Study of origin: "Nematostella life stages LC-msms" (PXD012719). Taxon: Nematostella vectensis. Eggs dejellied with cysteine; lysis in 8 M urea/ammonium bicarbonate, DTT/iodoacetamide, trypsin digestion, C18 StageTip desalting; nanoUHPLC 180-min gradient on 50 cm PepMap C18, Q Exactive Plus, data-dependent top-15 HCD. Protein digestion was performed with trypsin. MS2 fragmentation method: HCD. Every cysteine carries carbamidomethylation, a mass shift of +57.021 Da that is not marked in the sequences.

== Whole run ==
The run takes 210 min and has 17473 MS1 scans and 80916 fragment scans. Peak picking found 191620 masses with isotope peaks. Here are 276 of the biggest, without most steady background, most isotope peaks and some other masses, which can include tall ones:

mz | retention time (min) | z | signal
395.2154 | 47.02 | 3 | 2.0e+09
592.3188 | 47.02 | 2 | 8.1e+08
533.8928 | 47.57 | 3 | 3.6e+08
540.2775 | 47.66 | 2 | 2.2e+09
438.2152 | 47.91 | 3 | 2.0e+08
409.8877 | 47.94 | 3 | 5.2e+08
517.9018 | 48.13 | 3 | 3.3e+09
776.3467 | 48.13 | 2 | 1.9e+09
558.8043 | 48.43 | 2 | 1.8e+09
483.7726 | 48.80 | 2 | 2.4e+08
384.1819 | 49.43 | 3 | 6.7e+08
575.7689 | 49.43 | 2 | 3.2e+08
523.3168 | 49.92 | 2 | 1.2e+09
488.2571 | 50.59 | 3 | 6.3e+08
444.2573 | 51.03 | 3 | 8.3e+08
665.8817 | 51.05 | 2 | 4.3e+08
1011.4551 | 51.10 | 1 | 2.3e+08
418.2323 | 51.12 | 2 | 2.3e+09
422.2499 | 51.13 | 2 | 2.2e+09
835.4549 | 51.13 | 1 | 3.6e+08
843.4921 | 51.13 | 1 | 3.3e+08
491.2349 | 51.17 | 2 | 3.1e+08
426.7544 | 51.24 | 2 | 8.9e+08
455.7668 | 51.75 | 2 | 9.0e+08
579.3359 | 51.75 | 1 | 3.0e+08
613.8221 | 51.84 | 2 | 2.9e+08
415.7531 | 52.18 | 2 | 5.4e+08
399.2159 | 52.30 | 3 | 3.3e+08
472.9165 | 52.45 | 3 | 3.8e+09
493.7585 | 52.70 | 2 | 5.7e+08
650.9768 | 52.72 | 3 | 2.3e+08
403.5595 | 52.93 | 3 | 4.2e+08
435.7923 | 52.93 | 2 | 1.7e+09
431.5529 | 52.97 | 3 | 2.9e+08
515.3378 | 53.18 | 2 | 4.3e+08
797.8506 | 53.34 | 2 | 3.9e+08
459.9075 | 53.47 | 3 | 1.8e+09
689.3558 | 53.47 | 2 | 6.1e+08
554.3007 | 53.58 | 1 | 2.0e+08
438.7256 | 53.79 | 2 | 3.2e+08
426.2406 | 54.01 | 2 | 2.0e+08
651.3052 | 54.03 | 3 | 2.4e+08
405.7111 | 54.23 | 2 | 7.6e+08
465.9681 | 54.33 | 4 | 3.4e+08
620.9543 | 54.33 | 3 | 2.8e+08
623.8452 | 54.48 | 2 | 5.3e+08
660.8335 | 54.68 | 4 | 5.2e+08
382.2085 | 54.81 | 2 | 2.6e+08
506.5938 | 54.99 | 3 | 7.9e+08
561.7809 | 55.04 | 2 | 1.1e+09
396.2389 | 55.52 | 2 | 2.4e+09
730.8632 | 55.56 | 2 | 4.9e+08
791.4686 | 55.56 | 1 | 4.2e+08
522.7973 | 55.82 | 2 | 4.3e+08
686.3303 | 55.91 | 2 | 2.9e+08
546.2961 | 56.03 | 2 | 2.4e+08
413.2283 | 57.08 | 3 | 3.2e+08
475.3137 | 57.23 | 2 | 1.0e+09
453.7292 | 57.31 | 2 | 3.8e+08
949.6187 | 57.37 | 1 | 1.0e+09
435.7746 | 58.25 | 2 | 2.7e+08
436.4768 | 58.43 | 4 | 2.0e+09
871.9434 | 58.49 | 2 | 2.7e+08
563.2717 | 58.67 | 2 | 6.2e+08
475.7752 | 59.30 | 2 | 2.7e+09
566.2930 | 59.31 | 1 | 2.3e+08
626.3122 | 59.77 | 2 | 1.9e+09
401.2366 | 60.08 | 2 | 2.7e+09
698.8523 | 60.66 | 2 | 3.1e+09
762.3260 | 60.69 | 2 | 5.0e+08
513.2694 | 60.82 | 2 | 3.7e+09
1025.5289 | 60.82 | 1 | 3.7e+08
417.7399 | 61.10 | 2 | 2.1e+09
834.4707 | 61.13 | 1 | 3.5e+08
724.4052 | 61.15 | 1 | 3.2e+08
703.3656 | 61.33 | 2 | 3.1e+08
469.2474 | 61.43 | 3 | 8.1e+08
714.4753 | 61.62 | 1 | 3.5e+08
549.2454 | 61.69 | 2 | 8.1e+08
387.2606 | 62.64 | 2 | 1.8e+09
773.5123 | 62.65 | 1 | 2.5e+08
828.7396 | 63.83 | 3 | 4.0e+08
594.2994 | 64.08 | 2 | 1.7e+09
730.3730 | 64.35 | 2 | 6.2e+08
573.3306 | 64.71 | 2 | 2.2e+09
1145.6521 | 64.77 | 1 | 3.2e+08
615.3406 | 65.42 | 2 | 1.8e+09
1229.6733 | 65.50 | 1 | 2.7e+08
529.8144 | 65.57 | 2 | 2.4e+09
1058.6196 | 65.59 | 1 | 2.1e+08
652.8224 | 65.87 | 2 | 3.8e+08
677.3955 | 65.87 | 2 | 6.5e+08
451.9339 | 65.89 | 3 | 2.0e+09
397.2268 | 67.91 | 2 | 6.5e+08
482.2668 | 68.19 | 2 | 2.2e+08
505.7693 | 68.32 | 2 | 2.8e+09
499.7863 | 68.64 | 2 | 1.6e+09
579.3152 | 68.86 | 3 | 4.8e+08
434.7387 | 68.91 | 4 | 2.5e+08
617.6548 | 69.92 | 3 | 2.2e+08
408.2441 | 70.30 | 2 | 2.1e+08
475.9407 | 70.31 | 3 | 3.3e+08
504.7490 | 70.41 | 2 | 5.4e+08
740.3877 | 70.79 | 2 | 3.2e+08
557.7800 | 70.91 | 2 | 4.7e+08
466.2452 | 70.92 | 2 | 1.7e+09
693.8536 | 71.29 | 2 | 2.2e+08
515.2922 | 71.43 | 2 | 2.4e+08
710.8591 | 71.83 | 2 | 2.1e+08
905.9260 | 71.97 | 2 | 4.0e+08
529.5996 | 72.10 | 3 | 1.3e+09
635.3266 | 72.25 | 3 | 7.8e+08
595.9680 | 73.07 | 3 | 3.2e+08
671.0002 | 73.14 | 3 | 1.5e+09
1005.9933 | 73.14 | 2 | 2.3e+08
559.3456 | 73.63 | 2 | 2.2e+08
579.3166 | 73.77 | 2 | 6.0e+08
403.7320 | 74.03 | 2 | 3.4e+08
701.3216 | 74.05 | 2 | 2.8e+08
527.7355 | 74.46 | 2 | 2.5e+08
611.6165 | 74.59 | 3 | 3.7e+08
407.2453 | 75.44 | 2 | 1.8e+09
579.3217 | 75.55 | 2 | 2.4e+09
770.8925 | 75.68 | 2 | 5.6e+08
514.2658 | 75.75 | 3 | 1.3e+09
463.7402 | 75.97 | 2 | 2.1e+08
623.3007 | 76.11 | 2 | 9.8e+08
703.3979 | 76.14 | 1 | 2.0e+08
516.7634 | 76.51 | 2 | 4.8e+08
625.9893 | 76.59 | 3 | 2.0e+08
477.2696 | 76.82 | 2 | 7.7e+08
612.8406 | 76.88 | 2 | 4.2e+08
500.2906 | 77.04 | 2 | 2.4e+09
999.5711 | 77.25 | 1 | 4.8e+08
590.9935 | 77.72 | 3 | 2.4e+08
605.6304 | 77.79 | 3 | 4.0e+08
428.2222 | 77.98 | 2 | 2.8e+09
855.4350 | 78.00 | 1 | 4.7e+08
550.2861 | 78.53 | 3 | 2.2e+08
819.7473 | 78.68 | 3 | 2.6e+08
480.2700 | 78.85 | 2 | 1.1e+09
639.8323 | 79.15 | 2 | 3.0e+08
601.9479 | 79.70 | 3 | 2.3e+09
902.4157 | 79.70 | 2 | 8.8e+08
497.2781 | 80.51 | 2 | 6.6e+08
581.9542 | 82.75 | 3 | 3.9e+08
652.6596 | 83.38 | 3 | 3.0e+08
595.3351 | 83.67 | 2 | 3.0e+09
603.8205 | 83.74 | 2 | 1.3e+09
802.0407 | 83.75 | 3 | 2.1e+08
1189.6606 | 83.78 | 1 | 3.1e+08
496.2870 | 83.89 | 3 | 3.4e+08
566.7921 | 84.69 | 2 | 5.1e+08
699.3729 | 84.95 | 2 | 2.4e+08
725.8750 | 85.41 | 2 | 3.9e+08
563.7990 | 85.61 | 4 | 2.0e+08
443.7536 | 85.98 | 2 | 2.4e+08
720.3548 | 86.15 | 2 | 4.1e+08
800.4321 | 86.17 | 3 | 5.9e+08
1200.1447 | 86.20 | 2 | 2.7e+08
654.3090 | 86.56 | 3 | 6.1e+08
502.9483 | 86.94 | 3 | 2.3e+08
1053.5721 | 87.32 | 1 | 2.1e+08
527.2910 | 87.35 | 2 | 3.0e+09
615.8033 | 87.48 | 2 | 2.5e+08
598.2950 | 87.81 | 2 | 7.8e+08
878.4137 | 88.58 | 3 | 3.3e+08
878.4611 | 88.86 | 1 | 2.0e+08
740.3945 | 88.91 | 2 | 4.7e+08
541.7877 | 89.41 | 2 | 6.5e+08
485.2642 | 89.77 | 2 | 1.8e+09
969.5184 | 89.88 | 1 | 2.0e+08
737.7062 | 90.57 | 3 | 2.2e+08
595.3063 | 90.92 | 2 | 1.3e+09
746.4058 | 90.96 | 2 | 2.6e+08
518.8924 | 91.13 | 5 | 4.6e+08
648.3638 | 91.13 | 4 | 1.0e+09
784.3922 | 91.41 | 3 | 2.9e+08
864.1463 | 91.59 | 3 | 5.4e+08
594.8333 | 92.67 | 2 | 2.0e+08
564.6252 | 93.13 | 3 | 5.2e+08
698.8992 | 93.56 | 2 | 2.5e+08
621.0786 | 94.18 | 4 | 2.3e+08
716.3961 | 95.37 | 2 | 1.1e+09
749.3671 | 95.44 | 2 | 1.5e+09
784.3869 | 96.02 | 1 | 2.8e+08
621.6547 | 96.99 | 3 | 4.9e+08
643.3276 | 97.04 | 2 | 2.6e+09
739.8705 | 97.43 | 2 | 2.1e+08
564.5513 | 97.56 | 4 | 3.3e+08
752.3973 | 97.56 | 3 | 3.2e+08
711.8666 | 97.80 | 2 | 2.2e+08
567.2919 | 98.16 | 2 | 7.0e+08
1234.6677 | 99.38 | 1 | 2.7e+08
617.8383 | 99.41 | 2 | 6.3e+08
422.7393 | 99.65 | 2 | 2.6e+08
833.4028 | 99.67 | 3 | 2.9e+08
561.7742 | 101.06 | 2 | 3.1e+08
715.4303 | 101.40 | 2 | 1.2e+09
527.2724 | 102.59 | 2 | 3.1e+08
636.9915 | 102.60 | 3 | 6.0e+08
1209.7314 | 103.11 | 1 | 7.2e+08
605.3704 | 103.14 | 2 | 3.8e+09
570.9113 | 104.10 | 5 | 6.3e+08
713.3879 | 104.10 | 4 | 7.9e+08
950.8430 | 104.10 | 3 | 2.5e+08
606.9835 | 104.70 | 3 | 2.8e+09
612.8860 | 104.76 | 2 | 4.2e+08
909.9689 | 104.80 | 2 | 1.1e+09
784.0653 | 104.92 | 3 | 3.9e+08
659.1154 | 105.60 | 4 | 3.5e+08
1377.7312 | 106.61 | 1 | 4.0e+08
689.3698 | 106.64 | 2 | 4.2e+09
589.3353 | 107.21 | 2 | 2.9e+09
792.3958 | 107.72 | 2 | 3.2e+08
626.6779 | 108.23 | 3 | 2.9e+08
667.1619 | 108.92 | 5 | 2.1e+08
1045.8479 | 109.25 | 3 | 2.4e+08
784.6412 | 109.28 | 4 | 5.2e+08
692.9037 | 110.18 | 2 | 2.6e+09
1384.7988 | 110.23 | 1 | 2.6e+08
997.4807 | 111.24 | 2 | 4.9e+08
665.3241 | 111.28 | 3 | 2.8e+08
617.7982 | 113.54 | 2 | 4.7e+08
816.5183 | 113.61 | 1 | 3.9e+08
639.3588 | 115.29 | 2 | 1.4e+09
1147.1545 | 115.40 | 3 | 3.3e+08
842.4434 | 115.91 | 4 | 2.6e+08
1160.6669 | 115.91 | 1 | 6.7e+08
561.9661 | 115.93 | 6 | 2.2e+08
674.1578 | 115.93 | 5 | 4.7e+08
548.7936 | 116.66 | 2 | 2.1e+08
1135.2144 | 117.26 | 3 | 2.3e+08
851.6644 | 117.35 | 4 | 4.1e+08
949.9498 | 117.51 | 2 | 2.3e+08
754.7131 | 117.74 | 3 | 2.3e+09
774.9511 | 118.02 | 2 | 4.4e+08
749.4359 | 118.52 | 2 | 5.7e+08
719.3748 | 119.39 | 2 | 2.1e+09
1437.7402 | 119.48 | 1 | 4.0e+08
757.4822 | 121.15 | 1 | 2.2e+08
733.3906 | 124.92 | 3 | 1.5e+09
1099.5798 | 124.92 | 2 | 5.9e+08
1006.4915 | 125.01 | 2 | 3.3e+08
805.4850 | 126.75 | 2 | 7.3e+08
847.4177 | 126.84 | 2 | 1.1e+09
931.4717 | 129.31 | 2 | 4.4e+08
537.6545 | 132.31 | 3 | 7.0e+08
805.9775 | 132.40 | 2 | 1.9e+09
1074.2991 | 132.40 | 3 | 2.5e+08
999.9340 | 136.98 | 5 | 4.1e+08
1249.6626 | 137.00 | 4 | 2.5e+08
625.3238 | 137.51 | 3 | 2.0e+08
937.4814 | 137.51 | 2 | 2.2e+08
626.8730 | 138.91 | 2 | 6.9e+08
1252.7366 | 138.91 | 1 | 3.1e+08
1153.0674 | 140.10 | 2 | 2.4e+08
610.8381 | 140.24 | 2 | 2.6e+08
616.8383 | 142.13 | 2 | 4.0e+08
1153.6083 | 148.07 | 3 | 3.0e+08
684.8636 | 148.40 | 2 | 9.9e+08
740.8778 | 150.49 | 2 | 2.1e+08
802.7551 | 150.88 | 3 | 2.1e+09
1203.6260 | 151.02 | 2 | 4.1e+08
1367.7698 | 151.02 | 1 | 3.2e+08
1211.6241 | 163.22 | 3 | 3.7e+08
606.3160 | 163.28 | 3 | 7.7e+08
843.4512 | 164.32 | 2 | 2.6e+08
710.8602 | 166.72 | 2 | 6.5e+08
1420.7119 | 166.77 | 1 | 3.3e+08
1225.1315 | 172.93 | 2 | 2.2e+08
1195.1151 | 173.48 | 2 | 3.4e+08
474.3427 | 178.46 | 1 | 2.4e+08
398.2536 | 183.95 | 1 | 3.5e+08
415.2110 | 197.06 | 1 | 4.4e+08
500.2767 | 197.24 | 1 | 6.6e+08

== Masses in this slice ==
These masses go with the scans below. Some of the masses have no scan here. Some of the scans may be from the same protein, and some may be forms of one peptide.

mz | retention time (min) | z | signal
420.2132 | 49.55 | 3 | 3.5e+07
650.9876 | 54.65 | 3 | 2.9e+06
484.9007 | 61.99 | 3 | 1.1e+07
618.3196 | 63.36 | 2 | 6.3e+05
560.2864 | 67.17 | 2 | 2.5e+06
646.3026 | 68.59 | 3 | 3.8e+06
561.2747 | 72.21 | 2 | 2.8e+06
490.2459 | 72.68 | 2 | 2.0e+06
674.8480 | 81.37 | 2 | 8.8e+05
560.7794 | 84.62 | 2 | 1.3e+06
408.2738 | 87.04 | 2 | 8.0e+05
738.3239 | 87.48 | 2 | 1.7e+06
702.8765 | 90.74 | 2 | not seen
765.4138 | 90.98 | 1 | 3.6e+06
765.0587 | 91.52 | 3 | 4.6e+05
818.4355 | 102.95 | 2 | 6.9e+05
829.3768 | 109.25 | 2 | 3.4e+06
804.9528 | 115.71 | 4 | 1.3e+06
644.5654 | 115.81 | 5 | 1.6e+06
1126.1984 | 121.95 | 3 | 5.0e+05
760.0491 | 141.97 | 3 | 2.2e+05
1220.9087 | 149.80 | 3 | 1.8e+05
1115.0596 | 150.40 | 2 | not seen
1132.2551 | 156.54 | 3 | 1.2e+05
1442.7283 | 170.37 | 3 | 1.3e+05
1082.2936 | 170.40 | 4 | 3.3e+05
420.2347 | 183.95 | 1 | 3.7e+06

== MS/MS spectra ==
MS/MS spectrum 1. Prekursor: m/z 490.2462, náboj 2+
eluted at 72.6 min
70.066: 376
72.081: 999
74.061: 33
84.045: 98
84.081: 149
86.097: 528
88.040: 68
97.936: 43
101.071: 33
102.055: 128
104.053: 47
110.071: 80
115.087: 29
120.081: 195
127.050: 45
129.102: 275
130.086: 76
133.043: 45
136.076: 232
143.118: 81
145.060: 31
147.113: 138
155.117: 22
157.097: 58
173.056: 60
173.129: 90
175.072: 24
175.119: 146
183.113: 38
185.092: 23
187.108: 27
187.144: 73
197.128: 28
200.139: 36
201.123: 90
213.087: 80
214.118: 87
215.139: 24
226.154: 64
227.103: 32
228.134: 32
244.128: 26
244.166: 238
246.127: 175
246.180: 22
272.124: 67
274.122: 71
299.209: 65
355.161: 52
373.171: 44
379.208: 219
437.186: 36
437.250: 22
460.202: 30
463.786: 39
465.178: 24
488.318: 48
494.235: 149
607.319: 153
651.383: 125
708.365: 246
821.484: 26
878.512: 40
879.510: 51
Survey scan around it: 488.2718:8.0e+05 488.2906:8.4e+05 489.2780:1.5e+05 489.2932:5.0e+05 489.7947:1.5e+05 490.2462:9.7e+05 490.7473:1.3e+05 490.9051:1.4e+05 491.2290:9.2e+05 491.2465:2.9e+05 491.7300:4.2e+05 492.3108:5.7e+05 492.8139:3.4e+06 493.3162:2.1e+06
Best match: GDVTLDGFR [0.99]
Source protein: Phosphoribosylformylglycinamidine synthase (NEMVEDRAFT_v1g79992, A7RFF5)
Assignments:
immonium V	72.081
immonium T	74.061
immonium L/I	86.097
immonium D	88.040
immonium F	120.081
a(2)+	145.060
b(2)+	173.056
int VT-CO	173.129
y(1)+	175.119
int VT-H2O	183.113
int TL-CO	187.144
int TL-H2O	197.128
int VT	201.123
int TL	215.139
a(3)+	244.128
b(3)+	272.124
b(4)-H2O+	355.161
b(4)+	373.171
y(3)+	379.208
y(4)+	494.235
y(5)+	607.319
y(6)+	708.365

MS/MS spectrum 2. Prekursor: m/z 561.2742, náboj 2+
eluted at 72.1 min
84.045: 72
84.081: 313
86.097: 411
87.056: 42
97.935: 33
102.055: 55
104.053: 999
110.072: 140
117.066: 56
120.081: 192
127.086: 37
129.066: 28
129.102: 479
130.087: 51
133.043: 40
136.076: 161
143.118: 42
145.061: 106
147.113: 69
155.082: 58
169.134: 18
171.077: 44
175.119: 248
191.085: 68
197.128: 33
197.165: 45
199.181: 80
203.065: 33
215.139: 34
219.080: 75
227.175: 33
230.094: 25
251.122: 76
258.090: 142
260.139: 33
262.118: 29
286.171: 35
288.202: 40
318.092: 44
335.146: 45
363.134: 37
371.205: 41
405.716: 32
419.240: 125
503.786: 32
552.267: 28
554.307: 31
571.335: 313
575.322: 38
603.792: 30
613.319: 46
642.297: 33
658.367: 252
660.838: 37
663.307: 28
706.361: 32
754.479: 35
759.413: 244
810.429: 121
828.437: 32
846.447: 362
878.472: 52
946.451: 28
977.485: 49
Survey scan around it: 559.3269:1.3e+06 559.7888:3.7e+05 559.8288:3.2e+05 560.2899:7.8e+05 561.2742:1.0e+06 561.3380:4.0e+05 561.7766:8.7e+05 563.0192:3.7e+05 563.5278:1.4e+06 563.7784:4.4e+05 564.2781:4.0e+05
Best match: GSMSTSPWLR [0.99]
Source protein: Phosphoribosylformylglycinamidine synthase (NEMVEDRAFT_v1g79992, A7RFF5)
Assignments:
immonium L/I	86.097
immonium M	104.053
a(2)+	117.066
b(2)+	145.061
y(1)+	175.119
int SM-CO	191.085
int SM	219.080
b(3)-H2O+	258.090
y(2)+	288.202
b(4)+	363.134
y(6)-H2O++	371.205
parent-H2O++	552.267
y(4)-NH3+	554.307
y(4)+	571.335
y(5)+	658.367
y(6)+	759.413
y(7)-H2O+	828.437
y(7)+	846.447
y(8)+	977.485

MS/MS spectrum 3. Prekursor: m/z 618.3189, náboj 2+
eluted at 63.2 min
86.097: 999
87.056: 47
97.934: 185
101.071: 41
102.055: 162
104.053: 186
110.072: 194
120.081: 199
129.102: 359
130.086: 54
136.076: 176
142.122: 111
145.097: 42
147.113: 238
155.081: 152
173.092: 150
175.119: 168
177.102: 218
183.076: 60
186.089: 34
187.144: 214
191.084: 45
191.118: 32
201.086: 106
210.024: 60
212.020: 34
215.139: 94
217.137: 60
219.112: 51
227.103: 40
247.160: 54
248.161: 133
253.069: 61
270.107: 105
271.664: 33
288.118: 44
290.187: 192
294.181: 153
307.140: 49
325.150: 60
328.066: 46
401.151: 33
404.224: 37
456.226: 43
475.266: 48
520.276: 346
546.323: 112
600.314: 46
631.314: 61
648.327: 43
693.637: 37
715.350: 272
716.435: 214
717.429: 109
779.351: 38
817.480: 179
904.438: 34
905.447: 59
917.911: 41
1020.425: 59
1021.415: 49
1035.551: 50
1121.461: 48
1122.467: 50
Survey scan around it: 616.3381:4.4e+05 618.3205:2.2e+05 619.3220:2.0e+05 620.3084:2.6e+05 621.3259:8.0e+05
Best match: EASMTGLAQVTK [0.99]
Source protein: Tubulin-specific chaperone D (NEMVEDRAFT_v1g123924, A7SMP4)
Assignments:
immonium L/I	86.097
immonium Q	101.071
a(1)+	102.055
immonium M	104.053
y(1)-H2O+	129.102
y(1)-NH3+	130.086
y(1)+	147.113
a(2)+	173.092
b(2)-H2O+	183.076
b(2)+	201.086
y(2)+	248.161
b(3)-H2O+	270.107
b(3)+	288.118
b(4)-H2O+	401.151
y(5)+	546.323
y(7)+	716.435
y(8)+	817.480
y(10)+	1035.551

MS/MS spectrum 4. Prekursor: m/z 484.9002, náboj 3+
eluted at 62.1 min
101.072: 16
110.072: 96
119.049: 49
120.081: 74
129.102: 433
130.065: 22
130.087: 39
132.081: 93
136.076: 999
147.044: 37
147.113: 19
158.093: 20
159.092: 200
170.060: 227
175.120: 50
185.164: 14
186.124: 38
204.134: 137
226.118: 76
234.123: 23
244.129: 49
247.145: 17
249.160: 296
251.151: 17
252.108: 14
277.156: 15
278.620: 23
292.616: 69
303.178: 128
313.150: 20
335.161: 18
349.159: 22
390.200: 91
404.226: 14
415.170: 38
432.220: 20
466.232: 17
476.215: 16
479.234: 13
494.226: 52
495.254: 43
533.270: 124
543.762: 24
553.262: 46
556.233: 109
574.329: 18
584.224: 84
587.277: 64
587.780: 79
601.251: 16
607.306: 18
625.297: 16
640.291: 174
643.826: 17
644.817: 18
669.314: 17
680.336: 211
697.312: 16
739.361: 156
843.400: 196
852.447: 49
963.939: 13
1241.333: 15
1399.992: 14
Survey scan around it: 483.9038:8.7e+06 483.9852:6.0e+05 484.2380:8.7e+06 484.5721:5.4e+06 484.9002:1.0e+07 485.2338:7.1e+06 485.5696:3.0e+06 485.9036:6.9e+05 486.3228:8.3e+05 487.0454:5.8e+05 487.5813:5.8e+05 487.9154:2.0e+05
Best match: WYNHIVSYGEGK [0.99]
Source protein: Elongation factor 1 beta central acidic region eukaryote domain-containing protein (NEMVEDRAFT_v1g173281, A7SQR0)
Assignments:
immonium H	110.072
y(1)-H2O+	129.102
y(1)-NH3+	130.087
immonium Y	136.076
y(1)+	147.113
immonium W	159.092
y(2)-H2O+	186.124
y(2)+	204.134
int HI	251.151
int NH	252.108
b(4)-NH3++	292.616
b(5)-NH3++	349.159
y(4)+	390.200
int YNH	415.170
y(9)++	495.254
y(10)-NH3++	543.762
y(5)+	553.262
b(4)-NH3+	584.224
b(4)+	601.251
y(6)+	640.291
b(5)-NH3+	697.312
y(7)+	739.361
y(8)+	852.447

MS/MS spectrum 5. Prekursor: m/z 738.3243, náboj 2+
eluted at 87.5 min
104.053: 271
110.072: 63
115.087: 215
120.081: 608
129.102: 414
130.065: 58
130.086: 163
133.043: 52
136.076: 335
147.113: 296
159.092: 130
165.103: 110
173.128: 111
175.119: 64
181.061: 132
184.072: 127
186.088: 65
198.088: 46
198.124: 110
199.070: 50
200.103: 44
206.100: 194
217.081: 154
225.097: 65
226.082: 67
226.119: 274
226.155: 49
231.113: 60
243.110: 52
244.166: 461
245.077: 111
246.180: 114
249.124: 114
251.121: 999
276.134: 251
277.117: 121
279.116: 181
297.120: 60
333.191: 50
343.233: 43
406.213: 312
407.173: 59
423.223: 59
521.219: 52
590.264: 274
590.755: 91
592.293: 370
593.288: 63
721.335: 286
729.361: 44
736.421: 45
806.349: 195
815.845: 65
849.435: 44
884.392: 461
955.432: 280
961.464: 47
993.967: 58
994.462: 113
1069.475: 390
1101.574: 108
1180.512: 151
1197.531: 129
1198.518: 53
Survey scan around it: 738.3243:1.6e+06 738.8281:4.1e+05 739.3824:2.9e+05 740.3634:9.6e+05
Best match: MFQNAYEWCVK [0.99]
Source protein: Phosphoribosylformylglycinamidine synthase (NEMVEDRAFT_v1g79992, A7RFF5)
Assignments:
immonium M	104.053
immonium F	120.081
y(1)-H2O+	129.102
y(1)-NH3+	130.086
immonium C(cam)	133.043
immonium Y	136.076
y(1)+	147.113
immonium W	159.092
int NA	186.088
int QN	243.110
y(2)+	246.180
a(2)+	251.121
int FQ	276.134
b(2)+	279.116
y(3)+	406.213
b(3)+	407.173
b(4)+	521.219
y(9)-H2O++	590.264
y(9)-NH3++	590.755
y(4)+	592.293
y(5)+	721.335
y(6)+	884.392
y(7)+	955.432
y(8)+	1069.475
y(9)-NH3+	1180.512
y(9)+	1197.531

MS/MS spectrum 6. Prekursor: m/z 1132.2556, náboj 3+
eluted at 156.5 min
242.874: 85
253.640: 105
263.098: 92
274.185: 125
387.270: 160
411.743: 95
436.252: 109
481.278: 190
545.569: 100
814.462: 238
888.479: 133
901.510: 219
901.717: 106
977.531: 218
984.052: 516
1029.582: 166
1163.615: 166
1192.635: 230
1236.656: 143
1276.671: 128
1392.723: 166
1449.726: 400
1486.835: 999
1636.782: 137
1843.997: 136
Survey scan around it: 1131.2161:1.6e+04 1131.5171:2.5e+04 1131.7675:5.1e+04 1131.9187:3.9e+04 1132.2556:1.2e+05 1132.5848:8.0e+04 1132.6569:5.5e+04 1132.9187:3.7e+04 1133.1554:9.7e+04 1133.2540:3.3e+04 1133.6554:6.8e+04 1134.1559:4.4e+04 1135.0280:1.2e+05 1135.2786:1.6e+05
Best match: VKDFILGDPTLSVMELWGAEYQESNALLVR picked at isotope +1 [0.90]
Source protein: Phosphoribosylformylglycinamidine synthase (NEMVEDRAFT_v1g79992, A7RFF5)
Assignments:
y(2)+	274.185
y(3)+	387.270
b(8)+	888.479
y(8)+	901.510
y(9)+	1029.582
y(10)+	1192.635
y(12)+	1392.723
y(13)+	1449.726

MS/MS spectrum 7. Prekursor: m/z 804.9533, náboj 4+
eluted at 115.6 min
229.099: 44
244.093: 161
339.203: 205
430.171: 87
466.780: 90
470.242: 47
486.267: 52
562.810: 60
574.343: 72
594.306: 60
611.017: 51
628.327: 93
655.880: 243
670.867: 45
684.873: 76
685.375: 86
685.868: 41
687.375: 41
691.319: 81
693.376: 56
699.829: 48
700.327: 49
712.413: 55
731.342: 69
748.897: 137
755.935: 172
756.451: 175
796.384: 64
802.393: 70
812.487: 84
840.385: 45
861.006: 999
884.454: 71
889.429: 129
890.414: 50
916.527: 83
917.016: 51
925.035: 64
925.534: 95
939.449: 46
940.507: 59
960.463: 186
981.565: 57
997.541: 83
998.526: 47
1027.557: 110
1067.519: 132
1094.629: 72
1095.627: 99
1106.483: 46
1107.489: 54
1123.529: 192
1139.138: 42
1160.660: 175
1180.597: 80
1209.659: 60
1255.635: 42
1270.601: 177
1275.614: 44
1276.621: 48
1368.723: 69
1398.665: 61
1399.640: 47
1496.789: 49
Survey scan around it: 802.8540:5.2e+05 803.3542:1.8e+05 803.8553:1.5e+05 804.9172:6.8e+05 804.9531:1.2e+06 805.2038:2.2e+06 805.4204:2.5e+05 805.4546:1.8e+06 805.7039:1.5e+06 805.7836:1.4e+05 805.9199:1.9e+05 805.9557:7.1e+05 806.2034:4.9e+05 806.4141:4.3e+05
Best match: KVFTLDHVSPMLQPLSLPQGLTVAEALRR [0.90]
Source protein: Phosphoribosylformylglycinamidine synthase (NEMVEDRAFT_v1g79992, A7RFF5)
Assignments:
int PM	229.099
int LQP	339.203
int PMLQ	470.242
b(10)++	562.810
y(16)+++	574.343
b(11)++	628.327
y(12)++	655.880
b(12)++	684.873
b(12)++ 13C	685.375
b(6)-NH3+	687.375
y(13)++	712.413
b(13)++	748.897
y(14)++	755.935
y(15)++	812.487
y(16)++	861.006
y(17)-NH3++	916.527
y(17)++	925.035
y(17)++ 13C	925.534
b(8)+	940.507
y(18)++	981.565
b(9)+	1027.557
y(20)++	1095.627
y(21)++	1139.138
b(11)+	1255.635
b(12)+	1368.723
b(13)+	1496.789

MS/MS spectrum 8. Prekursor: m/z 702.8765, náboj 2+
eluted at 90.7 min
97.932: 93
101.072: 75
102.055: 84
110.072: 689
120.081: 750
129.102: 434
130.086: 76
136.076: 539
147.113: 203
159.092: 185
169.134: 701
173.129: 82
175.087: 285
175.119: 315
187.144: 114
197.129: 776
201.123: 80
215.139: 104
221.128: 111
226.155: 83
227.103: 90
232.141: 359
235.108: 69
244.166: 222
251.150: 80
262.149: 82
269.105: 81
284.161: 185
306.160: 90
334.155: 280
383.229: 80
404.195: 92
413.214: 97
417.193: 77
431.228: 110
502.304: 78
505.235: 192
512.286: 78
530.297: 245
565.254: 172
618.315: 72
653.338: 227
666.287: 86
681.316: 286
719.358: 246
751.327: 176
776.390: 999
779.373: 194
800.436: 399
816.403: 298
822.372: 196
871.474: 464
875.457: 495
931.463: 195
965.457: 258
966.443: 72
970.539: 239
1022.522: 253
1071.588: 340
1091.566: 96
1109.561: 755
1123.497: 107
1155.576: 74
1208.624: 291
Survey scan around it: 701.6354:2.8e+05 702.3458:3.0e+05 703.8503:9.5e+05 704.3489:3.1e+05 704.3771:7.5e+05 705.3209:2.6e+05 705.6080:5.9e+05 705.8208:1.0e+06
Best match: VPVSFVGTITGDGR [0.99]
Source protein: Phosphoribosylformylglycinamidine synthase (NEMVEDRAFT_v1g79992, A7RFF5)
Assignments:
immonium F	120.081
a(2)+	169.134
y(1)+	175.119
int TI-CO	187.144
b(2)+	197.129
int TI	215.139
y(2)+	232.141
int SF	235.108
int PVS	284.161
b(4)+	383.229
y(4)+	404.195
int PVSF	431.228
a(5)+	502.304
y(5)+	505.235
b(5)-H2O+	512.286
b(5)+	530.297
y(6)+	618.315
y(13)++	653.338
y(7)+	719.358
y(8)+	776.390
y(9)+	875.457
y(10)+	1022.522
y(11)+	1109.561
y(12)+	1208.624

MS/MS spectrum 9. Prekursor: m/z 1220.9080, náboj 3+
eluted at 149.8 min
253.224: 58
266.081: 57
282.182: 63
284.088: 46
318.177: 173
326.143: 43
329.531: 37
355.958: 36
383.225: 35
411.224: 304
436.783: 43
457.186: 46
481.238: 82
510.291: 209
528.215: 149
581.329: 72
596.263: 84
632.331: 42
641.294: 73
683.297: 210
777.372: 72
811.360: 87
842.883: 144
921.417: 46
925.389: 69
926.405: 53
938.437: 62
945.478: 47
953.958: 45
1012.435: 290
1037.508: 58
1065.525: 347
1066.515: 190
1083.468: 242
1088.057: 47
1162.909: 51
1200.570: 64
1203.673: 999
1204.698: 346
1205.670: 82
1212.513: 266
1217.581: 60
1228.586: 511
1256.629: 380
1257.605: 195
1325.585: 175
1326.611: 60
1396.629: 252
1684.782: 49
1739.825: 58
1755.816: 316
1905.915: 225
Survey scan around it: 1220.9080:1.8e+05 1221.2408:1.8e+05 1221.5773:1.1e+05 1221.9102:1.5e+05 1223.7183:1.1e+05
Best match: LPWEDPDLVYPNNMAPALEVAIEASNGASDYGNK [0.90]
Source protein: Phosphoribosylformylglycinamidine synthase (NEMVEDRAFT_v1g79992, A7RFF5)
Assignments:
int PAL	282.182
y(3)+	318.177
int PNN	326.143
int PALE	411.224
int PNNM	457.186
y(4)+	481.238
int PALEV	510.291
int PALEVA	581.329
y(5)+	596.263
b(5)+	641.294
y(6)+	683.297
y(8)+	811.360
y(9)+	925.389
y(10)+	1012.435
b(9)+	1065.525
y(11)+	1083.468
y(12)+	1212.513
b(10)+	1228.586
y(13)+	1325.585
y(14)+	1396.629
b(14)+	1684.782
b(15)+	1755.816
y(19)+	1905.915

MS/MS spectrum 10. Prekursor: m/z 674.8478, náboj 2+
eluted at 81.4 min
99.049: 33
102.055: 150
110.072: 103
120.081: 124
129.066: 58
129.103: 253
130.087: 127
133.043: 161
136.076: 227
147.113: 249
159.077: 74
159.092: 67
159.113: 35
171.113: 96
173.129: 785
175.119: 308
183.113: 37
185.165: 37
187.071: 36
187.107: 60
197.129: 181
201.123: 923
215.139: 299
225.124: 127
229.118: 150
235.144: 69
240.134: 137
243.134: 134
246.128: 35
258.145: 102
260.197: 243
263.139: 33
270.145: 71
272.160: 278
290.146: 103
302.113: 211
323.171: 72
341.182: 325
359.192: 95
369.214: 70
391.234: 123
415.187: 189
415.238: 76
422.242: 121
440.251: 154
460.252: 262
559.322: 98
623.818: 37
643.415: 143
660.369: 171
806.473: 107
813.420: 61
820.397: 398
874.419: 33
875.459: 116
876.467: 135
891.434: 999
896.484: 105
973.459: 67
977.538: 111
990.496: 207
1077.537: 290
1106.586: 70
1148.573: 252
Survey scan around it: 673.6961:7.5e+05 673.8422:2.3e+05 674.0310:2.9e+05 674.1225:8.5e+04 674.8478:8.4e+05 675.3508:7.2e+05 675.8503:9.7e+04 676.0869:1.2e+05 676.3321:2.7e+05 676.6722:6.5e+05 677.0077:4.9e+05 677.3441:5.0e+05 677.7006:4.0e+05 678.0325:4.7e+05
Best match: SLASVACTVGIDR [0.99]
Source protein: Tubulin-specific chaperone D (NEMVEDRAFT_v1g123924, A7SMP4)
Assignments:
immonium C(cam)	133.043
int AS	159.077
int SV-CO	159.113
int VA	171.113
a(2)+	173.129
y(1)+	175.119
b(2)-H2O+	183.113
int SV	187.107
b(2)+	201.123
int ID	229.118
int ASV-H2O	240.134
int ASV	258.145
b(3)+	272.160
y(2)+	290.146
b(4)-H2O+	341.182
b(4)+	359.192
b(5)-H2O+	440.251
y(4)+	460.252
y(5)+	559.322
y(6)+	660.369
y(7)+	820.397
y(8)+	891.434
y(9)+	990.496
y(10)+	1077.537
y(11)+	1148.573

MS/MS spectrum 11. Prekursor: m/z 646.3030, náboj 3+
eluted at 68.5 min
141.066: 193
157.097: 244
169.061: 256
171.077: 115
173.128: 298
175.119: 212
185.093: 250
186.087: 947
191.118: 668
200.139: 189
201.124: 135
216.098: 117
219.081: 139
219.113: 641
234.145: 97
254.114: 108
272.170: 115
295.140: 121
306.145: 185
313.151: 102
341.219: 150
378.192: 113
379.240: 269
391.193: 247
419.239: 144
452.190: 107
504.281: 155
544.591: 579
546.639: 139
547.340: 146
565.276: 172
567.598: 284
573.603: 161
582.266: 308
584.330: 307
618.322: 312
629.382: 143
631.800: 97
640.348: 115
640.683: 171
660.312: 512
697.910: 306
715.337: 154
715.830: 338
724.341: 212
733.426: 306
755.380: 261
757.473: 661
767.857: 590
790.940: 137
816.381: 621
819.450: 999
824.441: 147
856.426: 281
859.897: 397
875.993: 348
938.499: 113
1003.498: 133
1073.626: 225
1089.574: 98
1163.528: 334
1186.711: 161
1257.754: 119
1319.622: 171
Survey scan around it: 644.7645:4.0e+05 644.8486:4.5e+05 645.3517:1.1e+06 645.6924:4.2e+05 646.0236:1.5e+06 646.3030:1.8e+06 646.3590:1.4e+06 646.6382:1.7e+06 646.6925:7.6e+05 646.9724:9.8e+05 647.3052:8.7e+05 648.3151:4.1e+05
Best match: FASPSQGVCFTHNISER [0.99]
Source protein: Phosphoribosylformylglycinamidine synthase (NEMVEDRAFT_v1g79992, A7RFF5)
Assignments:
int GV	157.097
int IS-CO	173.128
y(1)+	175.119
int SP	185.093
int QG	186.087
a(2)+	191.118
int IS	201.124
int SQ	216.098
b(2)+	219.113
int PSQ-H2O	295.140
b(3)+	306.145
int PSQ	313.151
y(6)++	378.192
y(3)+	391.193
y(4)+	504.281
y(14)+++	544.591
y(15)+++	573.603
y(9)++	582.266
y(5)+	618.322
y(10)++	631.800
y(11)++	660.312
y(12)-H2O++	715.337
y(12)-NH3++	715.830
y(12)++	724.341
y(6)+	755.380
y(13)++	767.857
y(14)++	816.381
y(7)+	856.426
y(15)++	859.897
y(8)+	1003.498
y(9)+	1163.528
y(11)+	1319.622

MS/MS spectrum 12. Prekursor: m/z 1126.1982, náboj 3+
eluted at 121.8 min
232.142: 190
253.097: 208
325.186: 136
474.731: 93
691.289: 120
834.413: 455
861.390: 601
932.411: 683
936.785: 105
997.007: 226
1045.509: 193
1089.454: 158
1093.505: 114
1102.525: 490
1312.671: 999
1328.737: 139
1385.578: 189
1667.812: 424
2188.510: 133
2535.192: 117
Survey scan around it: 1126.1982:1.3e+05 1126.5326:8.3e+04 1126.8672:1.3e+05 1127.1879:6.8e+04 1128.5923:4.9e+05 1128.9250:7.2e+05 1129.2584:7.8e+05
Best match: YVDDDGNITTQYPLNPNGSPLGIAGLCSPDGR [0.90]
Source protein: Phosphoribosylformylglycinamidine synthase (NEMVEDRAFT_v1g79992, A7RFF5)
Assignments:
y(2)+	232.142
int PLN	325.186
y(6)+	691.289
y(17)++	834.413
y(8)+	861.390
y(9)+	932.411
y(10)+	1045.509
y(11)+	1102.525
y(13)+	1312.671
b(12)+	1385.578
y(17)+	1667.812

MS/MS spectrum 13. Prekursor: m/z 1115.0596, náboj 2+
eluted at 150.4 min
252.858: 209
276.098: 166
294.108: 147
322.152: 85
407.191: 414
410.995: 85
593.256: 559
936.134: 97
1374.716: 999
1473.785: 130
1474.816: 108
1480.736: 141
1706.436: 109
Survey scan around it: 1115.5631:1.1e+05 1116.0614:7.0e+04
Best match: (+43.01)-SYIEGYVPSQADAVVFEALK [0.40] / another sequence or form [0.60]
Source protein: Elongation factor 1 beta central acidic region eukaryote domain-containing protein (NEMVEDRAFT_v1g173281, A7SQR0), if the peptide is right
Assignments:
b(2)-H2O+	276.098
b(2)+	294.108
b(3)+	407.191
b(5)+	593.256
y(13)+	1374.716
y(14)+	1473.785

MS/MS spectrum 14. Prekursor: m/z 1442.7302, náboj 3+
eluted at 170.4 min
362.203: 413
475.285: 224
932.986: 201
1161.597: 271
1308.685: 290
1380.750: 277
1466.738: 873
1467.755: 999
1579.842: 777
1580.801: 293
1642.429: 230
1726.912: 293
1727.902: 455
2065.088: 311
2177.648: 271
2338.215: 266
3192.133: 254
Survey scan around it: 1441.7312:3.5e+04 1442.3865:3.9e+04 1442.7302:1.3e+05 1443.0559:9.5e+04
Best match: LGGSALAQVYQQIGDVSPDMDNPQLFISAFNTTQELLSQK picked at isotope +2 [0.55] / another sequence or form [0.45]
Source protein: Phosphoribosylformylglycinamidine synthase (NEMVEDRAFT_v1g79992, A7RFF5), if the peptide is right
Assignments:
y(3)+	362.203
y(4)+	475.285
y(10)+	1161.597
y(11)+	1308.685
y(13)+	1466.738
y(14)+	1579.842
y(15)+	1726.912
y(15)+ 13C	1727.902
y(18)+	2065.088

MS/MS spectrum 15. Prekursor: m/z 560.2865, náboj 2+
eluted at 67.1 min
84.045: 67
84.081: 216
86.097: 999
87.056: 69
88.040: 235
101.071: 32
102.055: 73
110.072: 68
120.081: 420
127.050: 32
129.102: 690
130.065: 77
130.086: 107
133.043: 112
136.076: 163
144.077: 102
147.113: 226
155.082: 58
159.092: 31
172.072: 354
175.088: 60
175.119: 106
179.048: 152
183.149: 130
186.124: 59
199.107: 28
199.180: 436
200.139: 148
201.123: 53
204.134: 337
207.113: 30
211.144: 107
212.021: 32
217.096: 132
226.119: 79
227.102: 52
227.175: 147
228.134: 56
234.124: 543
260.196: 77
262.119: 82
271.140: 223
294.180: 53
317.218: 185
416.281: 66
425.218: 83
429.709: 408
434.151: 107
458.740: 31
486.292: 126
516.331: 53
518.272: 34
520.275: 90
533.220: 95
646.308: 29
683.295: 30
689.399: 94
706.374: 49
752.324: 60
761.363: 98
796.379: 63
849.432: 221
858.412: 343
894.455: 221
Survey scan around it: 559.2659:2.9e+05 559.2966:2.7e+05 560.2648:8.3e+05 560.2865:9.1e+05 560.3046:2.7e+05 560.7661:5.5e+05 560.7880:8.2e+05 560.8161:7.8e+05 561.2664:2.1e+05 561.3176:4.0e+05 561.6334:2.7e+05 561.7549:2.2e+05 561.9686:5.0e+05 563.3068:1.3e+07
Best match: NGVCCLVIGK [0.99]
Source protein: Phosphoribosylformylglycinamidine synthase (NEMVEDRAFT_v1g79992, A7RFF5)
Assignments:
immonium K-NH3	84.081
immonium L/I	86.097
a(1)+	87.056
y(1)-H2O+	129.102
y(1)-NH3+	130.086
immonium C(cam)	133.043
a(2)+	144.077
y(1)+	147.113
b(2)+	172.072
y(2)-H2O+	186.124
y(2)+	204.134
b(3)+	271.140
y(3)+	317.218
y(7)++	425.218
int CCL	434.151
int VCCL	533.220
y(6)+	689.399
y(7)+	849.432

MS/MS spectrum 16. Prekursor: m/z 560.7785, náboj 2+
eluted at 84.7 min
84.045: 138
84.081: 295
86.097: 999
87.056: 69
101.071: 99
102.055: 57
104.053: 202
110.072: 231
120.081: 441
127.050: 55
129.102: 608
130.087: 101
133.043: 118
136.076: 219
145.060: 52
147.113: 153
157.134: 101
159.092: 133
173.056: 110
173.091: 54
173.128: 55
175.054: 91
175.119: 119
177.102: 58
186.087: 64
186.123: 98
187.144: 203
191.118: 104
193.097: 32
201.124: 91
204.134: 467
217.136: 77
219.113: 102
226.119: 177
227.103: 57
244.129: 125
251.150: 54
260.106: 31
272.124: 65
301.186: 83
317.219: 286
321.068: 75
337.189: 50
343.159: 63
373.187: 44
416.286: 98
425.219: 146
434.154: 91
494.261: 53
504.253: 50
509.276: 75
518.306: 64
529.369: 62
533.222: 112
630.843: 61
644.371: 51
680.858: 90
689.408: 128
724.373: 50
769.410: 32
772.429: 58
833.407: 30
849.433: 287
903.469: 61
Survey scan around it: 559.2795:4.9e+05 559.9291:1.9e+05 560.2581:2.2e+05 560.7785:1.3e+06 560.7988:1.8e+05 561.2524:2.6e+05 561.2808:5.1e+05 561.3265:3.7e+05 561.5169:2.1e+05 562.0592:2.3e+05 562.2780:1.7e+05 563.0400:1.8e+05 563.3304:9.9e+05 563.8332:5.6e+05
Relative to scan 15, this peptide measures about 0.98 Da heavier. Shared peaks include that scan's y(1)+, y(2)+, y(3)+, y(6)+, y(7)+ and y(7)++. Shifted by that mass: that scan's b(2)+ to 173.056, b(3)+ to 272.124.
Best match: N(+0.98)GVCCLVIGK [0.98]
Source protein: Phosphoribosylformylglycinamidine synthase (NEMVEDRAFT_v1g79992, A7RFF5)
Assignments:
immonium K-NH3	84.081
immonium L/I	86.097
y(1)-H2O+	129.102
y(1)-NH3+	130.087
immonium C(cam)	133.043
a(2)+	145.060
y(1)+	147.113
b(2)+	173.056
y(2)-H2O+	186.123
y(2)+	204.134
a(3)+	244.129
b(3)+	272.124
y(3)+	317.219
y(4)+	416.286
y(7)++	425.219
int CCL	434.154
y(5)+	529.369
int VCCL	533.222
y(6)+	689.408
y(7)+	849.433

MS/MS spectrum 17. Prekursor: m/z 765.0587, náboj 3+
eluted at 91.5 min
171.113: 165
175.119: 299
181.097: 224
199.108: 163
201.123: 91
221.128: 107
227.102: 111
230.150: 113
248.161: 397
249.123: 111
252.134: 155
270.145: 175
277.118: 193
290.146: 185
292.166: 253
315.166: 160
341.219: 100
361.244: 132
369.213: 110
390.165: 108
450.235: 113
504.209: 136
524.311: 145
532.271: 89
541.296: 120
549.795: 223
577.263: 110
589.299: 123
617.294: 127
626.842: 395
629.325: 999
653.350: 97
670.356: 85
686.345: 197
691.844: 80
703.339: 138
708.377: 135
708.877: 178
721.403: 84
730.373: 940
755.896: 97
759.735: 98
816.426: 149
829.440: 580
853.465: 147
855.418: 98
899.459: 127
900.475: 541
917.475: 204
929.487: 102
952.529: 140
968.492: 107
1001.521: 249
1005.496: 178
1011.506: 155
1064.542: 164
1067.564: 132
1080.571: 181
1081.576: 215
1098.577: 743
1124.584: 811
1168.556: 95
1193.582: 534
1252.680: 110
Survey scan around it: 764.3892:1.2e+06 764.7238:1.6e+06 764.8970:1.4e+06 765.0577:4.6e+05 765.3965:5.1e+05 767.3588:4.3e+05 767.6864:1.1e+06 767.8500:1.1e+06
Best match: KAPEYNLTFEPTAVTPIEDR picked at isotope +2 [0.99]
Source protein: Phosphoribosylformylglycinamidine synthase (NEMVEDRAFT_v1g79992, A7RFF5)
Assignments:
int AV	171.113
y(1)+	175.119
int PT-H2O	181.097
int PT	199.108
int VT	201.123
int TF-CO	221.128
int PE	227.102
int TF	249.123
int PTA-H2O	252.134
int PTA	270.145
int FE	277.118
y(2)+	290.146
y(5)++	315.166
int PTAV	369.213
int PEY	390.165
b(8)-H2O++	450.235
int PEYN	504.209
y(4)+	532.271
y(10)++	549.795
b(5)+	589.299
int PEYNL	617.294
y(5)+	629.325
b(6)+	703.339
y(6)+	730.373
b(7)+	816.426
y(7)+	829.440
b(8)-H2O+	899.459
y(8)+	900.475
b(8)+	917.475
y(9)+	1001.521
b(9)+	1064.542
y(10)-H2O+	1080.571
y(10)-H2O+ 13C	1081.576
y(10)+	1098.577
b(10)+	1193.582

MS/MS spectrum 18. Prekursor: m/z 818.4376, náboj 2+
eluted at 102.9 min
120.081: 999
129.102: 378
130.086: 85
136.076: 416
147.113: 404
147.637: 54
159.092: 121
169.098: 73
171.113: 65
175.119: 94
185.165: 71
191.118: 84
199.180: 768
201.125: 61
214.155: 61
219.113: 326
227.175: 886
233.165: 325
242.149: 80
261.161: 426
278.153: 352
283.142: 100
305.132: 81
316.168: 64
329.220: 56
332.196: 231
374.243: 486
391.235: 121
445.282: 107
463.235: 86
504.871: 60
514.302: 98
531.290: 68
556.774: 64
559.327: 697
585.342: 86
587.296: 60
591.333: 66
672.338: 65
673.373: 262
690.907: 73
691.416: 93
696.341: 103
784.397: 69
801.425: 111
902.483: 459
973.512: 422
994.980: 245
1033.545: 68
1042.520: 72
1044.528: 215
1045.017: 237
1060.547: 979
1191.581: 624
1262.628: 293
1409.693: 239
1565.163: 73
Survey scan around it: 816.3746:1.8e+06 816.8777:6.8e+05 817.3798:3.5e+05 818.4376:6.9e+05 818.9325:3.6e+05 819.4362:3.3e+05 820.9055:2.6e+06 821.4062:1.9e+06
Best match: LLFAMSATQNPALMK [0.99]
Source protein: Aminopeptidase (NEMVEDRAFT_v1g102784, A7S394)
Assignments:
immonium F	120.081
y(1)-H2O+	129.102
y(1)-NH3+	130.086
y(1)+	147.113
int PA	169.098
int FA-CO	191.118
a(2)+	199.180
int FA	219.113
b(2)+	227.175
int LF-CO	233.165
int LF	261.161
y(2)+	278.153
int NPA	283.142
int ALM	316.168
int LFA	332.196
b(3)+	374.243
y(3)+	391.235
b(4)+	445.282
int LFAM	463.235
y(5)+	559.327
y(11)-H2O++	587.296
y(6)+	673.373
y(13)-H2O++	696.341
y(7)-NH3+	784.397
y(7)+	801.425
y(8)+	902.483
y(9)+	973.512
y(10)+	1060.547
y(11)+	1191.581
y(12)+	1262.628
y(13)+	1409.693

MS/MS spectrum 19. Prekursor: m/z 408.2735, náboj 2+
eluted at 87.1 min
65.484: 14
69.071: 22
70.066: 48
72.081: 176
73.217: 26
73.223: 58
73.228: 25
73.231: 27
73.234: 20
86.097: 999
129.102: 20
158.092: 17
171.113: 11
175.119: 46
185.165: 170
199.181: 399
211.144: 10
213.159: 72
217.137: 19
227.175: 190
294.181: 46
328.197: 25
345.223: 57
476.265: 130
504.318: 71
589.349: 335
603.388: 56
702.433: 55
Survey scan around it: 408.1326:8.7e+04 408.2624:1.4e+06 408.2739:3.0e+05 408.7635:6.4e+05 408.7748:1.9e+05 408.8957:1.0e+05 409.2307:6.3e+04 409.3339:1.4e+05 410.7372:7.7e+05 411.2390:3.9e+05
Best match: VIVPLFK [0.35] / another sequence or form [0.65]
Source protein: Tubulin-specific chaperone D (NEMVEDRAFT_v1g123924, A7SMP4), if the peptide is right
Assignments:
immonium P	70.066
immonium V	72.081
immonium L/I	86.097
y(1)-H2O+	129.102
a(2)+	185.165
int PL	211.144
b(2)+	213.159
y(2)+	294.181
y(4)+	504.318
y(5)+	603.388

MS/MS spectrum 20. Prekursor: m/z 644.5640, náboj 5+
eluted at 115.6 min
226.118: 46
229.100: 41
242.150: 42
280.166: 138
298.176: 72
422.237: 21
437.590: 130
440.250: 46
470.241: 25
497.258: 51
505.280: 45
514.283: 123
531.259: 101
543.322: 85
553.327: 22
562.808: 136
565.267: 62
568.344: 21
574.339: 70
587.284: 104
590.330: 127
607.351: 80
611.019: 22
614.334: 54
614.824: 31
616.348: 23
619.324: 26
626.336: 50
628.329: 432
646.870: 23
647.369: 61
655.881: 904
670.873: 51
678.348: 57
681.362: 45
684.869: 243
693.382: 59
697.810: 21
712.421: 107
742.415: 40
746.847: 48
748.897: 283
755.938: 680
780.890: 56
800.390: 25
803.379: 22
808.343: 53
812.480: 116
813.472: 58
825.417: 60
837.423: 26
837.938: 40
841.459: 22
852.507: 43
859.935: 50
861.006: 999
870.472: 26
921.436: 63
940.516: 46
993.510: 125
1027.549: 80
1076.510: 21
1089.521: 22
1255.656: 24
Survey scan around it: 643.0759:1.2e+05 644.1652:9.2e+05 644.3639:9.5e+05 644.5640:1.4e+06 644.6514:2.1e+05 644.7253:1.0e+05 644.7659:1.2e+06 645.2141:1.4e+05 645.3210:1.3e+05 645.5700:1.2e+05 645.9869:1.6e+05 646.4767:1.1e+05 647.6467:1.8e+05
Best match: KVFTLDHVSPMLQPLSLPQGLTVAEALRR picked at isotope +2 [0.90]
Source protein: Phosphoribosylformylglycinamidine synthase (NEMVEDRAFT_v1g79992, A7RFF5)
Assignments:
int QP	226.118
int PM	229.100
int LQ	242.150
int PLS-H2O	280.166
int PLS	298.176
y(12)+++	437.590
int PMLQ	470.241
b(9)-H2O++	505.280
b(9)++	514.283
y(10)++	543.322
b(10)++	562.808
y(16)+++	574.339
y(11)++	607.351
b(11)-H2O++	619.324
b(11)++	628.329
y(12)-H2O++	646.870
y(12)-NH3++	647.369
y(12)++	655.881
b(12)++	684.869
y(13)++	712.421
b(13)++	748.897
y(14)++	755.938
y(15)++	812.480
b(7)+	841.459
y(16)++	861.006
b(8)+	940.516
b(9)+	1027.549
b(11)+	1255.656

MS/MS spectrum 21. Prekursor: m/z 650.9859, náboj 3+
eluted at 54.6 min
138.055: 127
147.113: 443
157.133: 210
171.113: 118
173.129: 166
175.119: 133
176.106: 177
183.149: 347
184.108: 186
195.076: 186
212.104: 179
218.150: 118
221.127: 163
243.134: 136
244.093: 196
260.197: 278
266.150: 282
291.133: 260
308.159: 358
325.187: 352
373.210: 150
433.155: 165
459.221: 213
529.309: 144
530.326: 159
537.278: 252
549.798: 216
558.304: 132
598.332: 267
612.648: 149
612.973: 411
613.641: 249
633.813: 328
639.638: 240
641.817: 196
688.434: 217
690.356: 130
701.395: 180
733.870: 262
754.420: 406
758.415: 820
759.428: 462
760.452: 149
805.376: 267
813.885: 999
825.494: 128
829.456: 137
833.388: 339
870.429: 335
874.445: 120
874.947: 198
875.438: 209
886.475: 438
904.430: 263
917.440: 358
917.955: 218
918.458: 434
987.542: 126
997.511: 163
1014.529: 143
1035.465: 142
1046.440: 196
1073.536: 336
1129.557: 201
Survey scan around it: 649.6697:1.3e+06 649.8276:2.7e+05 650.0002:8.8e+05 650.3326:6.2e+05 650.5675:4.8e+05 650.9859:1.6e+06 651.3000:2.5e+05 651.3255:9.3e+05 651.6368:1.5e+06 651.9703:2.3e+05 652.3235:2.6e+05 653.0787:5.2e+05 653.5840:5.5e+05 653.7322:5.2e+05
Best match: NPICSIHDQGAGGNGNVLK [0.99]
Source protein: Phosphoribosylformylglycinamidine synthase (NEMVEDRAFT_v1g79992, A7RFF5)
Assignments:
y(1)+	147.113
a(2)+	184.108
b(2)-NH3+	195.076
b(2)+	212.104
int DQ	244.093
y(2)+	260.197
b(3)-NH3+	308.159
b(3)+	325.187
y(5)+	530.326
y(18)+++	612.973
y(13)++	633.813
y(14)++	690.356
y(7)+	701.395
y(15)++	733.870
y(8)+	758.415
y(16)++	813.885
y(9)+	829.456
y(17)++	870.429
y(10)+	886.475
y(11)-NH3+	997.511
y(11)+	1014.529
y(12)+	1129.557

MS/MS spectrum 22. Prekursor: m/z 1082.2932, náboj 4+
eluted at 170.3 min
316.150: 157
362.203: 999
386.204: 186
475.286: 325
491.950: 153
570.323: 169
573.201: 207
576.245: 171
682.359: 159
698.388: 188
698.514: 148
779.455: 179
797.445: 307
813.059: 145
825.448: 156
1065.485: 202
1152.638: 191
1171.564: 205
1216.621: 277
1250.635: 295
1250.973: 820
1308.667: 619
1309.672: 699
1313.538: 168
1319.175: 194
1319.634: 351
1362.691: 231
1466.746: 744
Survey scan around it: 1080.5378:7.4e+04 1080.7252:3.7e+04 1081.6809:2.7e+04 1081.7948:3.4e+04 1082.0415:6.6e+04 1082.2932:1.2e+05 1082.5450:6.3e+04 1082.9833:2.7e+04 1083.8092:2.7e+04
Best match: LGGSALAQVYQQIGDVSPDMDNPQLFISAFNTTQELLSQK picked at isotope +2 [0.35] / LGGSALAQVYQQIGDVSPDMDN(+0.98)PQLFISAFNTTQELLSQK picked at isotope +1 [0.15] / another sequence or form [0.50]
The extra dalton could be deamidation or an isotope peak.
Source protein: Phosphoribosylformylglycinamidine synthase (NEMVEDRAFT_v1g79992, A7RFF5), if the peptide is right
Assignments (first sequence):
y(3)+	362.203
b(5)+	386.204
y(4)+	475.286
b(7)+	570.323
b(8)+	698.388
b(9)-H2O+	779.455
b(9)+	797.445
b(12)+	1216.621
y(11)+	1308.667
y(11)+ 13C	1309.672
y(12)-NH3+	1362.691
y(13)+	1466.746

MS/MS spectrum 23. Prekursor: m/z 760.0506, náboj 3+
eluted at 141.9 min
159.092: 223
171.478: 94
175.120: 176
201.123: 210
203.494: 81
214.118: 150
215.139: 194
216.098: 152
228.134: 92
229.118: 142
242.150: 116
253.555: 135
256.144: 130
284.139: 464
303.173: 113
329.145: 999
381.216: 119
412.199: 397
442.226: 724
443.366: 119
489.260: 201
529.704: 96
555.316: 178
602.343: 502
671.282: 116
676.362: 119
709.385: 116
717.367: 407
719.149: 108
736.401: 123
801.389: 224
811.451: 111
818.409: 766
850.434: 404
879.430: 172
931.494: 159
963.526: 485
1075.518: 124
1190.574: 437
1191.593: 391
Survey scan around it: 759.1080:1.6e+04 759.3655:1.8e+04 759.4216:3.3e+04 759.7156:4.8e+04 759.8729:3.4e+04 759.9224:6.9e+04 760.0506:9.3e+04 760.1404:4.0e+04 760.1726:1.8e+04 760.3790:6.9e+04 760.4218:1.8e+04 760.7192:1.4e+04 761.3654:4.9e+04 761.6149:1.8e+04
Best match: LSLSQFPWQGDSITDLWQR picked at isotope +1 [0.99]
Source protein: Tubulin-specific chaperone D (NEMVEDRAFT_v1g123924, A7SMP4)
Assignments:
immonium W	159.092
y(1)+	175.120
b(2)+	201.123
y(2)+	303.173
int PWQ	412.199
y(3)+	489.260
y(4)+	602.343
int PWQGDS	671.282
b(6)+	676.362
y(5)+	717.367
y(13)++	801.389
y(6)+	818.409
y(7)+	931.494
y(10)+	1190.574

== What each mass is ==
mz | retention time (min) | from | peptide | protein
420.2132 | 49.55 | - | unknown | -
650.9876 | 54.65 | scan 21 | NPICSIHDQGAGGNGNVLK | Phosphoribosylformylglycinamidine synthase (A7RFF5)
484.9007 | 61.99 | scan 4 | WYNHIVSYGEGK | Elongation factor 1 beta central acidic region eukaryote domain-containing protein (A7SQR0)
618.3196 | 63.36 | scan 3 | EASMTGLAQVTK | Tubulin-specific chaperone D (A7SMP4)
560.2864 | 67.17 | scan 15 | NGVCCLVIGK | Phosphoribosylformylglycinamidine synthase (A7RFF5)
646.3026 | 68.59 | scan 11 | FASPSQGVCFTHNISER | Phosphoribosylformylglycinamidine synthase (A7RFF5)
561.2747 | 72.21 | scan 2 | GSMSTSPWLR | Phosphoribosylformylglycinamidine synthase (A7RFF5)
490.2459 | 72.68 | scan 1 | GDVTLDGFR | Phosphoribosylformylglycinamidine synthase (A7RFF5)
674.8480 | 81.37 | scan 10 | SLASVACTVGIDR | Tubulin-specific chaperone D (A7SMP4)
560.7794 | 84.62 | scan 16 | N(+0.98)GVCCLVIGK | Phosphoribosylformylglycinamidine synthase (A7RFF5)
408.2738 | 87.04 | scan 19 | VIVPLFK (only a guess) | Tubulin-specific chaperone D (A7SMP4), if the peptide is right
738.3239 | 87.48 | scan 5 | MFQNAYEWCVK | Phosphoribosylformylglycinamidine synthase (A7RFF5)
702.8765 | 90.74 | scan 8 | VPVSFVGTITGDGR | Phosphoribosylformylglycinamidine synthase (A7RFF5)
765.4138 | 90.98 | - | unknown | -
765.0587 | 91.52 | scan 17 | KAPEYNLTFEPTAVTPIEDR picked at isotope +2 | Phosphoribosylformylglycinamidine synthase (A7RFF5)
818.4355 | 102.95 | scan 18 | LLFAMSATQNPALMK | Aminopeptidase (A7S394)
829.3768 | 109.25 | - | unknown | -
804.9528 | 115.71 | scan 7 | KVFTLDHVSPMLQPLSLPQGLTVAEALRR | Phosphoribosylformylglycinamidine synthase (A7RFF5)
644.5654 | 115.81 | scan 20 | KVFTLDHVSPMLQPLSLPQGLTVAEALRR picked at isotope +2 | Phosphoribosylformylglycinamidine synthase (A7RFF5)
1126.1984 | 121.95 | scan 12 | YVDDDGNITTQYPLNPNGSPLGIAGLCSPDGR | Phosphoribosylformylglycinamidine synthase (A7RFF5)
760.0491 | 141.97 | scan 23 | LSLSQFPWQGDSITDLWQR picked at isotope +1 | Tubulin-specific chaperone D (A7SMP4)
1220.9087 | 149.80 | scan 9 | LPWEDPDLVYPNNMAPALEVAIEASNGASDYGNK | Phosphoribosylformylglycinamidine synthase (A7RFF5)
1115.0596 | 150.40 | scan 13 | (+43.01)-SYIEGYVPSQADAVVFEALK (only a guess) | Elongation factor 1 beta central acidic region eukaryote domain-containing protein (A7SQR0), if the peptide is right
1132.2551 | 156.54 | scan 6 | VKDFILGDPTLSVMELWGAEYQESNALLVR picked at isotope +1 | Phosphoribosylformylglycinamidine synthase (A7RFF5)
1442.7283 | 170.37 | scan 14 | LGGSALAQVYQQIGDVSPDMDNPQLFISAFNTTQELLSQK picked at isotope +2 (uncertain) | Phosphoribosylformylglycinamidine synthase (A7RFF5), if the peptide is right
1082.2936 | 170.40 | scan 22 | LGGSALAQVYQQIGDVSPDMDNPQLFISAFNTTQELLSQK picked at isotope +2 (only a guess) | Phosphoribosylformylglycinamidine synthase (A7RFF5), if the peptide is right
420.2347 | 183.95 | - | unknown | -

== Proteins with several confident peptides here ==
- Scans 1, 2, 5, 6, 7, 8, 9, 11, 12, 15, 16, 17, 20 and 21: 12 peptides of Phosphoribosylformylglycinamidine synthase (NEMVEDRAFT_v1g79992, A7RFF5). These scans cover residues 380-413, 527-545, 557-586, 602-615, 659-687, 996-1005, 1064-1083, 1125-1133, 1205-1221, 1279-1310 and 1336-1356 of its 1358 residues. Scans 14 and 22 may belong here too.
- Scans 3, 10 and 23: 3 peptides of Tubulin-specific chaperone D (NEMVEDRAFT_v1g123924, A7SMP4). These scans cover residues 626-644, 753-765 and 806-817 of its 1125 residues. Scan 19 may belong here too.